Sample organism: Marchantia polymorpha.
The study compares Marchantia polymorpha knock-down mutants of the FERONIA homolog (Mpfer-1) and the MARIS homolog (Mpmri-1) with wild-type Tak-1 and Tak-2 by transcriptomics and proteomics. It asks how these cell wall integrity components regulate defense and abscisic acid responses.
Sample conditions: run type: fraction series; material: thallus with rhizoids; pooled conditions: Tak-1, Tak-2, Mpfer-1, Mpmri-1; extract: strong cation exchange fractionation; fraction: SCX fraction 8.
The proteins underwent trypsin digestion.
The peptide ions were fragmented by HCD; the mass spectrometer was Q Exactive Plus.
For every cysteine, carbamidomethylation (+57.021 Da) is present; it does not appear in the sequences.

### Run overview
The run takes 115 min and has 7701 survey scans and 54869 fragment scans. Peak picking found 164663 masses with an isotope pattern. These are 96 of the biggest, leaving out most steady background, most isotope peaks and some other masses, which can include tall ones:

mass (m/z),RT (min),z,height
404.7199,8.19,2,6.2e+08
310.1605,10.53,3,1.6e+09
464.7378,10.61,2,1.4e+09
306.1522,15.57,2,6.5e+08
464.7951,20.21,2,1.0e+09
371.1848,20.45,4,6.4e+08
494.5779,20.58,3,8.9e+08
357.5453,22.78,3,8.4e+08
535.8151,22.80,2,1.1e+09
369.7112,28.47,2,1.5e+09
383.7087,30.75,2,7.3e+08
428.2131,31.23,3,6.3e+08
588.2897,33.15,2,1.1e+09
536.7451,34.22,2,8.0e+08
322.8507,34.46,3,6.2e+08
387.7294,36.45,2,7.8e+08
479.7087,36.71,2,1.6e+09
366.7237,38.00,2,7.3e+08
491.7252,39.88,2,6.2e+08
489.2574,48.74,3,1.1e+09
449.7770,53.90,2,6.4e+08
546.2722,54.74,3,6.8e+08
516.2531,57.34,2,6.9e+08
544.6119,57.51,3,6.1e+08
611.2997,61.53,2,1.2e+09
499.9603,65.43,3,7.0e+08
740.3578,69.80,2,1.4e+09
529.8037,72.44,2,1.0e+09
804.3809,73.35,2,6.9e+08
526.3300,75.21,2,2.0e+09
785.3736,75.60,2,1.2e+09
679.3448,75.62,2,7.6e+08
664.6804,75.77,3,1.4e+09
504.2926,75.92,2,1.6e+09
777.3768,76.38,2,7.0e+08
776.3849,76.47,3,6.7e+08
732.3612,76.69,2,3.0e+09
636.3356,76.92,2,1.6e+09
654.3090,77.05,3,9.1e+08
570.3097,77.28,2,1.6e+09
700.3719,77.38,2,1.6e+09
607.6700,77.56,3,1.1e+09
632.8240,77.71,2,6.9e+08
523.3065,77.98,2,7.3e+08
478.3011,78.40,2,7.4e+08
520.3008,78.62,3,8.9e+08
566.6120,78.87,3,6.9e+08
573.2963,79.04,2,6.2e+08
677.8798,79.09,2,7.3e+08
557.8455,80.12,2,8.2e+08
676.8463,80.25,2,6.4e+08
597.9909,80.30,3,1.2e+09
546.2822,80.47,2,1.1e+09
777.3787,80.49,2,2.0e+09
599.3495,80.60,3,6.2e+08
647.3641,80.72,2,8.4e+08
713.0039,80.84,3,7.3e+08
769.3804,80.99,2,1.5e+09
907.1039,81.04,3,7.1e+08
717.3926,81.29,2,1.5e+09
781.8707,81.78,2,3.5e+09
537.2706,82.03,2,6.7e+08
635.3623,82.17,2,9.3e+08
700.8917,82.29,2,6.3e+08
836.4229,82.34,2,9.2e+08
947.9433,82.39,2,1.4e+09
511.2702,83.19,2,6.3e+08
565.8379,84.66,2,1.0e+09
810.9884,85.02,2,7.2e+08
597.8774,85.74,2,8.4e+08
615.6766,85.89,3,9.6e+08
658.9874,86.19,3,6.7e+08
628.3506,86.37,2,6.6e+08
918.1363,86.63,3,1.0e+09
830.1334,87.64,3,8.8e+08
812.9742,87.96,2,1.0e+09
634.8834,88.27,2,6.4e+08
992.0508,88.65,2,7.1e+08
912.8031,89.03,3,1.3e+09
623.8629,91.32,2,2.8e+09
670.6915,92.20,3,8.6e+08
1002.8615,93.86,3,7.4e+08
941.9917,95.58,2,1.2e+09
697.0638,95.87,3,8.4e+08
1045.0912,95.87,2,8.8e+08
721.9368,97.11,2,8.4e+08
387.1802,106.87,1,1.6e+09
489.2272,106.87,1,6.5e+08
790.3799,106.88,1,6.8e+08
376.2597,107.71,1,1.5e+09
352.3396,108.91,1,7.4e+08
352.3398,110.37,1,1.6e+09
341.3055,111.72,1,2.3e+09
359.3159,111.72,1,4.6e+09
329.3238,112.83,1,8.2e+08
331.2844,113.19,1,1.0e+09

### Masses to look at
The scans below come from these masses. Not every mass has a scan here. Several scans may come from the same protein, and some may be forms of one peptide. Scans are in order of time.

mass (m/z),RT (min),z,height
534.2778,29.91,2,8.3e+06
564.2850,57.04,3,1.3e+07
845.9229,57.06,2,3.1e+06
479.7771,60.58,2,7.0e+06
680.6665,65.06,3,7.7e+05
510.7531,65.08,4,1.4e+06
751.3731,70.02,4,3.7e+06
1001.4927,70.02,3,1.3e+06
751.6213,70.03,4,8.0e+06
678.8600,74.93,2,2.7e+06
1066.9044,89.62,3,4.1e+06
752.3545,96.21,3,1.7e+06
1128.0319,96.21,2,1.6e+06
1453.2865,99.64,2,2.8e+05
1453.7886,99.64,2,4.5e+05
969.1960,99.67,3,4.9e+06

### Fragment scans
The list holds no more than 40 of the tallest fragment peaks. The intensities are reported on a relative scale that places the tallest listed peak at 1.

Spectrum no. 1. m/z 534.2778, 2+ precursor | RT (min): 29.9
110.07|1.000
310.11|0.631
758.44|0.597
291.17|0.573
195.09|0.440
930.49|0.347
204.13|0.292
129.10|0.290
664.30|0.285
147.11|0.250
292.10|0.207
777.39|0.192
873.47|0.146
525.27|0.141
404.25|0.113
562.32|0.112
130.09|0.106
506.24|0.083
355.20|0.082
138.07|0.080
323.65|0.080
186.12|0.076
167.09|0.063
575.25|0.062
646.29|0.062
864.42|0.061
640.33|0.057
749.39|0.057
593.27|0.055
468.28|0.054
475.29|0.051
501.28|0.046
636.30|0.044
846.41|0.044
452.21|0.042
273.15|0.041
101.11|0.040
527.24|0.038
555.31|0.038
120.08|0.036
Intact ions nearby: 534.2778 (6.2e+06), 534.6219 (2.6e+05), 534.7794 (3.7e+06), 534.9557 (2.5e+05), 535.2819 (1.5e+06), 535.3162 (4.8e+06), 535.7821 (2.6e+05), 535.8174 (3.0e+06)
Assigned peaks: 147.11 (y(1)), 204.13 (y(2)), 291.17 (y(3)), 404.25 (y(4)), 475.29 (y(5)), 562.32 (y(6)), 758.44 (y(8)), 873.47 (y(9)), 930.49 (y(10)), 195.09 (b(2)), 310.11 (b(3)), 506.24 (b(5)), 593.27 (b(6)), 664.30 (b(7)), 777.39 (b(8)), 864.42 (b(9)), 129.10 (y(1)-H2O), 130.09 (y(1)-NH3), 186.12 (y(2)-H2O), 273.15 (y(3)-H2O), 292.10 (b(3)-H2O), 575.25 (b(6)-H2O), 646.29 (b(7)-H2O), 323.65 (b(7)-H2O++), 846.41 (b(9)-H2O), 167.09 (a(2)), 749.39 (a(8)), 525.27 (prec-H2O++), 355.20 (PVSA internal), 468.28 (PVSAI internal), 555.31 (PVSAIS internal), 101.11 (imm K), 110.07 (imm H)
Putative peptide: HGDPVSAISGK [99%]
Source protein: Ig-like domain-containing protein (MARPO_0023s0068, A0A2R6XCJ3)

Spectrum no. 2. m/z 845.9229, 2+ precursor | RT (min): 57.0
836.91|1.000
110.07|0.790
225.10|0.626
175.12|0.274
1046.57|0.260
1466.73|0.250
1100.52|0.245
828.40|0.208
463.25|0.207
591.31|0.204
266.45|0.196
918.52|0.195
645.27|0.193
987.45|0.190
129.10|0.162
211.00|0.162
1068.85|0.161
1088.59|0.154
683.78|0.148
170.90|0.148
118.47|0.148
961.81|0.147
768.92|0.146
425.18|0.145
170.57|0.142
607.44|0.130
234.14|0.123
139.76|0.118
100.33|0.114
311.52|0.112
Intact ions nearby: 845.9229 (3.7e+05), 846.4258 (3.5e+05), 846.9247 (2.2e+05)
Assigned peaks: 234.14 (y(2)), 463.25 (y(5)), 591.31 (y(6)), 918.52 (y(9)), 1046.57 (y(10)), 1466.73 (y(14)), 225.10 (b(2)), 425.18 (b(4)), 645.27 (b(6)), 987.45 (b(9)), 1100.52 (b(10)), 129.10 (y(1)-H2O), 836.91 (prec-H2O++), 110.07 (imm H)
Putative peptide: HSAEGYQTLIQGATSK [99%]
Source protein: Ig-like domain-containing protein (MARPO_0023s0068, A0A2R6XCJ3)

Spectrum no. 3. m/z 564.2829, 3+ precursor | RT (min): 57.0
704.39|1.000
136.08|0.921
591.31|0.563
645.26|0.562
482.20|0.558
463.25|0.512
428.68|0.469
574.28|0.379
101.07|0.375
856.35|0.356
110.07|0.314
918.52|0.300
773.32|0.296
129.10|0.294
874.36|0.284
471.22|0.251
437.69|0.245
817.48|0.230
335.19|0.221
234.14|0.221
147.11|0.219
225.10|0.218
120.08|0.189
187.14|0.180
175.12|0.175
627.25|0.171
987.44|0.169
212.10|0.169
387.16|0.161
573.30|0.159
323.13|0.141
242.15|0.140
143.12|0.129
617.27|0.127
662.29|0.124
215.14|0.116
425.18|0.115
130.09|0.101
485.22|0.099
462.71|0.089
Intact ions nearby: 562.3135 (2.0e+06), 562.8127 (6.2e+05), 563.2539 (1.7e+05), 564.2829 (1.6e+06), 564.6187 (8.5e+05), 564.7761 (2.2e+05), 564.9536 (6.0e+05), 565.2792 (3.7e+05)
Same neutral mass as scan 2, at another charge and at about the same time. Recurring here: that scan's b(2), b(4), b(6), b(9), y(2), y(5), y(6) and y(9).
Assigned peaks: 147.11 (y(1)), 234.14 (y(2)), 335.19 (y(3)), 463.25 (y(5)), 591.31 (y(6)), 704.39 (y(7)), 817.48 (y(8)), 918.52 (y(9)), 225.10 (b(2)), 425.18 (b(4)), 482.20 (b(5)), 645.26 (b(6)), 323.13 (b(6)++), 773.32 (b(7)), 387.16 (b(7)++), 874.36 (b(8)), 437.69 (b(8)++), 987.44 (b(9)), 129.10 (y(1)-H2O), 130.09 (y(1)-NH3), 573.30 (y(6)-H2O), 574.28 (y(6)-NH3), 627.25 (b(6)-H2O), 856.35 (b(8)-H2O), 428.68 (b(8)-H2O++), 485.22 (b(9)-H2O++), 617.27 (a(6)), 187.14 (TL-CO internal), 215.14 (TL internal), 242.15 (IQ internal), 101.07 (imm Q), 110.07 (imm H), 136.08 (imm Y)
Putative peptide: HSAEGYQTLIQGATSK [99%]
Source protein: Ig-like domain-containing protein (MARPO_0023s0068, A0A2R6XCJ3)

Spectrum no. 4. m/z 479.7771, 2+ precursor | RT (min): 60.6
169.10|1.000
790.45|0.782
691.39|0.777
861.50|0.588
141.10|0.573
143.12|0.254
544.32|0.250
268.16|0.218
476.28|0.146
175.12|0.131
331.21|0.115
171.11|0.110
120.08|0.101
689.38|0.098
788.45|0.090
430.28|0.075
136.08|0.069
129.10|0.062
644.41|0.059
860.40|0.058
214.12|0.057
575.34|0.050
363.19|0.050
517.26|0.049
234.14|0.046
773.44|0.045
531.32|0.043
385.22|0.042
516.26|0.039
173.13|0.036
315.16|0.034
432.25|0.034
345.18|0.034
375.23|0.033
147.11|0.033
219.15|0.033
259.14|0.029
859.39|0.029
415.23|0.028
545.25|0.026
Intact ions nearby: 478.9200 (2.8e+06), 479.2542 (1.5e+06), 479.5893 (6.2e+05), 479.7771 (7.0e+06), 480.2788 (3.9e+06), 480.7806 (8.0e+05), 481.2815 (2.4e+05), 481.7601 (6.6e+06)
Assigned peaks: 175.12 (y(1)), 331.21 (y(3)), 430.28 (y(4)), 544.32 (y(5)), 691.39 (y(6)), 790.45 (y(7)), 861.50 (y(8)), 169.10 (b(2)), 268.16 (b(3)), 415.23 (b(4)), 141.10 (a(2)), 143.12 (AV-CO internal), 171.11 (AV internal), 214.12 (NV internal), 120.08 (imm F)
Putative peptide: PAVFNVGVR [99%]
Source protein: Ig-like domain-containing protein (MARPO_0023s0068, A0A2R6XCJ3)

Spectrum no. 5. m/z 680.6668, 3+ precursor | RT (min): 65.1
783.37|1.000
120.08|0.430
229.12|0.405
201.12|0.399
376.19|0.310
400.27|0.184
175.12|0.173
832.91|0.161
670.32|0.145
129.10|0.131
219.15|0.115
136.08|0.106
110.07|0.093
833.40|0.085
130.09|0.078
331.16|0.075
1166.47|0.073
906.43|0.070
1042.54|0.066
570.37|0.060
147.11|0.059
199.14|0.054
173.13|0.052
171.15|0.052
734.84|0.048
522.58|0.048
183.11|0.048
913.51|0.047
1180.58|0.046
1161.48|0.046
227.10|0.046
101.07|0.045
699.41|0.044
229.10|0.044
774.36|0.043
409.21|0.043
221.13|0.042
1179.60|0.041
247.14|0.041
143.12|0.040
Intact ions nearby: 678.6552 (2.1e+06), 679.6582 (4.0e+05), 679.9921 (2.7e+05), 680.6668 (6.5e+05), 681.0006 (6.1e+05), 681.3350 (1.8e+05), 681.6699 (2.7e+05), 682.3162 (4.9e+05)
Assigned peaks: 175.12 (y(1)), 400.27 (y(3)), 570.37 (y(5)), 699.41 (y(6)), 913.51 (y(8)), 1042.54 (y(9)), 1179.60 (y(10)), 670.32 (y(11)++), 734.84 (y(12)++), 783.37 (y(13)++), 832.91 (y(14)++), 906.43 (y(15)++), 229.12 (b(2)), 376.19 (b(3)), 774.36 (y(13)-H2O++), 201.12 (a(2)), 219.15 (FV-CO internal), 227.10 (PE internal), 247.14 (FV internal), 110.07 (imm H), 120.08 (imm F)
Putative peptide: DLFVPECHEDVEAVPKR [99%]
Source protein: Ig-like domain-containing protein (MARPO_0023s0068, A0A2R6XCJ3)

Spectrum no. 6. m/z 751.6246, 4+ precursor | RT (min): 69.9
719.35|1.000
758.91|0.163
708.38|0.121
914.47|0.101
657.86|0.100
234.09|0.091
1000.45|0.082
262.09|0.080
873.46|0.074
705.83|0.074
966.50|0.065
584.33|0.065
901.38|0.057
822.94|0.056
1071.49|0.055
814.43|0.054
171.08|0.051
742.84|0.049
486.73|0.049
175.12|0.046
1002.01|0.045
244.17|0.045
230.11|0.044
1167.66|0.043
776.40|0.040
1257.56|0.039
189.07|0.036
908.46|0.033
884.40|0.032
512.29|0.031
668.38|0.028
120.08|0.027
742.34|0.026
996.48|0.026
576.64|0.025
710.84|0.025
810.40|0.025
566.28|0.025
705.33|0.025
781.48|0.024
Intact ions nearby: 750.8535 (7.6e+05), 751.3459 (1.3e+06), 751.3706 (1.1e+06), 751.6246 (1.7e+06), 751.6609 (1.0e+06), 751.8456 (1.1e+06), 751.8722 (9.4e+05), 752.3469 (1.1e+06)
Assigned peaks: 244.17 (y(2)), 512.29 (y(5)), 668.38 (y(6)), 1167.66 (y(11)), 584.33 (y(11)++), 657.86 (y(12)++), 708.38 (y(13)++), 758.91 (y(14)++), 822.94 (y(15)++), 873.46 (y(16)++), 966.50 (y(18)++), 1002.01 (y(19)++), 914.47 (y(26)+++), 262.09 (b(2)), 901.38 (b(8)), 1000.45 (b(9)), 1071.49 (b(10)), 1257.56 (b(12)), 814.43 (y(15)-NH3++), 234.09 (a(2)), 230.11 (TQ internal), 120.08 (imm F)
Putative peptide: CTPVRDDGVAGETQTTFGSEIIRPGNPK picked at isotope +1 [99%]
Source protein: Ig-like domain-containing protein (MARPO_0023s0068, A0A2R6XCJ3)

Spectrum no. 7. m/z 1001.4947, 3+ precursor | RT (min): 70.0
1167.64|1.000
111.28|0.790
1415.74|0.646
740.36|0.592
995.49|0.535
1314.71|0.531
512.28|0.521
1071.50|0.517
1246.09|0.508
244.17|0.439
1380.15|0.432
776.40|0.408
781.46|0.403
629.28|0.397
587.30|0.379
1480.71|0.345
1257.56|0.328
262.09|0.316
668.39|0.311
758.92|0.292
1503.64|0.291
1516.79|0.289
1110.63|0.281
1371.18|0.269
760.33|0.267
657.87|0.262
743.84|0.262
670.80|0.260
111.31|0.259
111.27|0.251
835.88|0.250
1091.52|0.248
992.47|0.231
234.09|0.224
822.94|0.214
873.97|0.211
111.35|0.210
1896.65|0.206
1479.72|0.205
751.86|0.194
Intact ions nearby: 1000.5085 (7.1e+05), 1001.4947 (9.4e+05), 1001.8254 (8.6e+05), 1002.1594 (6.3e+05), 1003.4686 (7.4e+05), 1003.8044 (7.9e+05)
Assigned peaks: 244.17 (y(2)), 512.28 (y(5)), 668.39 (y(6)), 781.46 (y(7)), 1110.63 (y(10)), 1167.64 (y(11)), 1314.71 (y(12)), 657.87 (y(12)++), 1415.74 (y(13)), 1516.79 (y(14)), 758.92 (y(14)++), 822.94 (y(15)++), 1371.18 (y(26)++), 262.09 (b(2)), 1071.50 (b(10)), 1257.56 (b(12)), 629.28 (b(12)++), 743.84 (b(14)++), 1246.09 (b(23)++), 1380.15 (b(26)++), 670.80 (b(13)-H2O++), 835.88 (b(16)-H2O++), 234.09 (a(2)), 995.49 (prec-H2O+++)
Putative peptide: CTPVRDDGVAGETQTTFGSEIIRPGNPK [90%]
Source protein: Ig-like domain-containing protein (MARPO_0023s0068, A0A2R6XCJ3)

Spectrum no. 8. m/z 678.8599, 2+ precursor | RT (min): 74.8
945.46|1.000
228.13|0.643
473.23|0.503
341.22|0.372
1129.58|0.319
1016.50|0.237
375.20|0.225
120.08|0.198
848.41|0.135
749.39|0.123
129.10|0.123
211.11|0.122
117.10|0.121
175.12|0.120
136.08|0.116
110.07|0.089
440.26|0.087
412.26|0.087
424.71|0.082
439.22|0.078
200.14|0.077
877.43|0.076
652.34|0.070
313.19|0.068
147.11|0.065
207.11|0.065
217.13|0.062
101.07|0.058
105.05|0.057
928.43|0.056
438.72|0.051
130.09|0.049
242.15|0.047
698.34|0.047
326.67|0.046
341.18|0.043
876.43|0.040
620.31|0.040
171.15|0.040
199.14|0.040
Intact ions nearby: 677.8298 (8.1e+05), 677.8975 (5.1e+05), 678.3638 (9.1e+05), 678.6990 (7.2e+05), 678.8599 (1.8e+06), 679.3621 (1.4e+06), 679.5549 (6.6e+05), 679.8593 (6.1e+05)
Assigned peaks: 175.12 (y(1)), 848.41 (y(7)), 424.71 (y(7)++), 945.46 (y(8)), 473.23 (y(8)++), 1016.50 (y(9)), 1129.58 (y(10)), 228.13 (b(2)), 341.22 (b(3)), 412.26 (b(4)), 928.43 (y(8)-NH3), 211.11 (b(2)-NH3), 200.14 (a(2)), 242.15 (QL internal), 313.19 (QLA internal), 101.07 (imm Q)
Putative peptide: VQLAPPMVSQMR [99%]
Source protein: Ig-like domain-containing protein (MARPO_0023s0068, A0A2R6XCJ3)

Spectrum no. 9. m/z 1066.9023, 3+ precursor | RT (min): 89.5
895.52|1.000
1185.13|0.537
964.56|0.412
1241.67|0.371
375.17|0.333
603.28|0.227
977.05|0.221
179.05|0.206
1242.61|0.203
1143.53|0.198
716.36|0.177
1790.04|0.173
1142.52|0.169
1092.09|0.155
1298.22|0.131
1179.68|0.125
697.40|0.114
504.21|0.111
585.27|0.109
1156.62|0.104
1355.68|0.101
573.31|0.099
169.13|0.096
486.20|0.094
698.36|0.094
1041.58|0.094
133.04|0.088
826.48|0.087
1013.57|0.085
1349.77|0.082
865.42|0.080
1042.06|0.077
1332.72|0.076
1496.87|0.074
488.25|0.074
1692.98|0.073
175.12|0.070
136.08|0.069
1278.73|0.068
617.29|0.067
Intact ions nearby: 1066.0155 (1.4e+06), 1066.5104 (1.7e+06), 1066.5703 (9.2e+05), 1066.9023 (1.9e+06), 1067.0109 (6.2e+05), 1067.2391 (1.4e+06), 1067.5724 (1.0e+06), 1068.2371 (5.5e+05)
Assigned peaks: 175.12 (y(1)), 697.40 (y(7)), 964.56 (y(10)), 1179.68 (y(12)), 1692.98 (y(17)), 1790.04 (y(18)), 895.52 (y(18)++), 977.05 (y(19)++), 1041.58 (y(20)++), 1092.09 (y(21)++), 1156.62 (y(22)++), 1185.13 (y(23)++), 1241.67 (y(24)++), 1298.22 (y(25)++), 603.28 (b(5)), 716.36 (b(6)), 585.27 (b(5)-H2O), 375.17 (CTL internal), 488.25 (CTLI internal), 504.21 (ECTL internal), 133.04 (imm C(cam)), 136.08 (imm Y)
Putative peptide: VECTLILGETEYPPVFAVSKPVAPGTGIPR picked at isotope +1 [99%]
Source protein: Ig-like domain-containing protein (MARPO_0023s0068, A0A2R6XCJ3)

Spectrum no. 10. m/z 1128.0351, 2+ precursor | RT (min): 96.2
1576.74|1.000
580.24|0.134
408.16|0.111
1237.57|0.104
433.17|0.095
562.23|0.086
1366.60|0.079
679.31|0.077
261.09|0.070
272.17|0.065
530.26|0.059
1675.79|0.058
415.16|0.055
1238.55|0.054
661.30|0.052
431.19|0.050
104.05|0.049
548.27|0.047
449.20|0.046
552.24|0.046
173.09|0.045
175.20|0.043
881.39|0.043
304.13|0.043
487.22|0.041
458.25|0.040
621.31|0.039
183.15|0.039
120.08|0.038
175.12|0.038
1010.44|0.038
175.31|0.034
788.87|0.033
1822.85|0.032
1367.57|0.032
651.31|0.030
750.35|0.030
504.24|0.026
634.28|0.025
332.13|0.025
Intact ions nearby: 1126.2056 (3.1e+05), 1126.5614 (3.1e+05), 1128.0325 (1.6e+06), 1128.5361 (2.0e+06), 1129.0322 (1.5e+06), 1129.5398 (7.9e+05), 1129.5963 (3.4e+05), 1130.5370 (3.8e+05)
Assigned peaks: 175.12 (y(1)), 272.17 (y(2)), 458.25 (y(3)), 621.31 (y(4)), 750.35 (y(5)), 881.39 (y(6)), 1010.44 (y(7)), 1237.57 (y(10)), 1366.60 (y(11)), 1576.74 (y(13)), 788.87 (y(13)++), 1675.79 (y(14)), 1822.85 (y(15)), 173.09 (b(2)), 304.13 (b(3)), 433.17 (b(4)), 580.24 (b(5)), 679.31 (b(6)), 415.16 (b(4)-H2O), 562.23 (b(5)-H2O), 661.30 (b(6)-H2O), 552.24 (a(5)), 651.31 (a(6)), 261.09 (ME internal), 332.13 (AME internal), 408.16 (MEF internal), 431.19 (AVEM internal), 104.05 (imm M), 120.08 (imm F)
Putative peptide: TAMEFVPIEGAVEMEYWPR [99%]
Source protein: Ig-like domain-containing protein (MARPO_0023s0068, A0A2R6XCJ3)

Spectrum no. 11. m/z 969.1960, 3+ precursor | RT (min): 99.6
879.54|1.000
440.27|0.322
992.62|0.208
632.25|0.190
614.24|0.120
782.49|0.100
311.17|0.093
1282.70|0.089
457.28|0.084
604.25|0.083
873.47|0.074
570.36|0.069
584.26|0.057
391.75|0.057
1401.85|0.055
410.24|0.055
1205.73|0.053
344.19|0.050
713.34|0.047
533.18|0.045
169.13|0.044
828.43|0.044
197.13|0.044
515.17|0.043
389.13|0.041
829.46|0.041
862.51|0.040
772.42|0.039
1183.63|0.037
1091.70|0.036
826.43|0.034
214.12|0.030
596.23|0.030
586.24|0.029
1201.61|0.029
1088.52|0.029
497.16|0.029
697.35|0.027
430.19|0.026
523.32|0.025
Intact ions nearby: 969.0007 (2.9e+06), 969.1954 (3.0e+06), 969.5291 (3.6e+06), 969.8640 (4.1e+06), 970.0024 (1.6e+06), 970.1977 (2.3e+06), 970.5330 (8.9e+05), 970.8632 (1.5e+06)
Assigned peaks: 782.49 (y(7)), 391.75 (y(7)++), 879.54 (y(8)), 440.27 (y(8)++), 992.62 (y(9)), 1091.70 (y(10)), 1205.73 (y(11)), 1401.85 (y(13)), 389.13 (b(4)), 533.18 (b(6)), 632.25 (b(7)), 1088.52 (b(11)), 1201.61 (b(12)), 862.51 (y(8)-NH3), 515.17 (b(6)-H2O), 614.24 (b(7)-H2O), 604.25 (a(7)), 169.13 (VP-CO internal), 197.13 (VP internal), 214.12 (VN internal), 311.17 (PVN internal), 344.19 (PVF internal), 410.24 (PVNV internal), 457.28 (PVFL internal), 523.32 (PVNVL internal), 570.36 (PVFLI internal)
Putative peptide: SDGESGVPVFLISDTPVNVLPPGLNLLR [90%]
Source protein: Ig-like domain-containing protein (MARPO_0023s0068, A0A2R6XCJ3)

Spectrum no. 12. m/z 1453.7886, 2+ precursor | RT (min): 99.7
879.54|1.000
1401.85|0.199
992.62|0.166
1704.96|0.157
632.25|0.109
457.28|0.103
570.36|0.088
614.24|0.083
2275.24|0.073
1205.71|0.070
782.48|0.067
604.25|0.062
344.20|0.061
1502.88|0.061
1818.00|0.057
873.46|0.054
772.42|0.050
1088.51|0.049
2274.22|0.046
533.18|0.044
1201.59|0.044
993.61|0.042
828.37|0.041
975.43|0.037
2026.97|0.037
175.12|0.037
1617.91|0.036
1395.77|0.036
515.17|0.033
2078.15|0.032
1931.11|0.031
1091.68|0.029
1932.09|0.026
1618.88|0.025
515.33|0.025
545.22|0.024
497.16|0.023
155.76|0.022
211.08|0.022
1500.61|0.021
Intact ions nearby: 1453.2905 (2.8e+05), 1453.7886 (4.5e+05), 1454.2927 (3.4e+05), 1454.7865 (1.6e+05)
Assigned peaks: 175.12 (y(1)), 515.33 (y(4)), 782.48 (y(7)), 879.54 (y(8)), 992.62 (y(9)), 1091.68 (y(10)), 1205.71 (y(11)), 1401.85 (y(13)), 1502.88 (y(14)), 1617.91 (y(15)), 1704.96 (y(16)), 1818.00 (y(17)), 1931.11 (y(18)), 533.18 (b(6)), 632.25 (b(7)), 828.37 (b(9)), 975.43 (b(10)), 1088.51 (b(11)), 1201.59 (b(12)), 515.17 (b(6)-H2O), 614.24 (b(7)-H2O), 604.25 (a(7)), 344.20 (PVF internal), 457.28 (PVFL internal), 570.36 (PVFLI internal)
Putative peptide: SDGESGVPVFLISDTPVNVLPPGLNLLR picked at isotope +1 [99%]
Source protein: Ig-like domain-containing protein (MARPO_0023s0068, A0A2R6XCJ3)

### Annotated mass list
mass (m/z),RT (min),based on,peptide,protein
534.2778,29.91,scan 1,HGDPVSAISGK,Ig-like domain-containing protein (A0A2R6XCJ3)
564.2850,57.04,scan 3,HSAEGYQTLIQGATSK,Ig-like domain-containing protein (A0A2R6XCJ3)
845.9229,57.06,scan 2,HSAEGYQTLIQGATSK,Ig-like domain-containing protein (A0A2R6XCJ3)
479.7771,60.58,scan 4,PAVFNVGVR,Ig-like domain-containing protein (A0A2R6XCJ3)
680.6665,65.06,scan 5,DLFVPECHEDVEAVPKR,Ig-like domain-containing protein (A0A2R6XCJ3)
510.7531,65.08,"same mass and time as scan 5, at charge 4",DLFVPECHEDVEAVPKR,Ig-like domain-containing protein (A0A2R6XCJ3)
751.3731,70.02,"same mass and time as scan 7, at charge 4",CTPVRDDGVAGETQTTFGSEIIRPGNPK,Ig-like domain-containing protein (A0A2R6XCJ3)
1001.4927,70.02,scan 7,CTPVRDDGVAGETQTTFGSEIIRPGNPK,Ig-like domain-containing protein (A0A2R6XCJ3)
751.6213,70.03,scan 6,CTPVRDDGVAGETQTTFGSEIIRPGNPK picked at isotope +1,Ig-like domain-containing protein (A0A2R6XCJ3)
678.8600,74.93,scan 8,VQLAPPMVSQMR,Ig-like domain-containing protein (A0A2R6XCJ3)
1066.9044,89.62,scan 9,VECTLILGETEYPPVFAVSKPVAPGTGIPR picked at isotope +1,Ig-like domain-containing protein (A0A2R6XCJ3)
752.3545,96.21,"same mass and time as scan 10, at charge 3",TAMEFVPIEGAVEMEYWPR,Ig-like domain-containing protein (A0A2R6XCJ3)
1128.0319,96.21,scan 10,TAMEFVPIEGAVEMEYWPR,Ig-like domain-containing protein (A0A2R6XCJ3)
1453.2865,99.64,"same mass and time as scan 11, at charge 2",SDGESGVPVFLISDTPVNVLPPGLNLLR,Ig-like domain-containing protein (A0A2R6XCJ3)
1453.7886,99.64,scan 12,SDGESGVPVFLISDTPVNVLPPGLNLLR picked at isotope +1,Ig-like domain-containing protein (A0A2R6XCJ3)
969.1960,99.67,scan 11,SDGESGVPVFLISDTPVNVLPPGLNLLR,Ig-like domain-containing protein (A0A2R6XCJ3)

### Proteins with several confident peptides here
- Scans 1, 2, 3, 4, 5, 6, 7, 8, 9, 10, 11 and 12: 9 peptides of Ig-like domain-containing protein (MARPO_0023s0068, A0A2R6XCJ3). These scans cover residues 718-736, 746-775, 950-972, 1048-1075, 1141-1168, 1360-1376, 1456-1464 and 1492-1507 of its 1885 residues.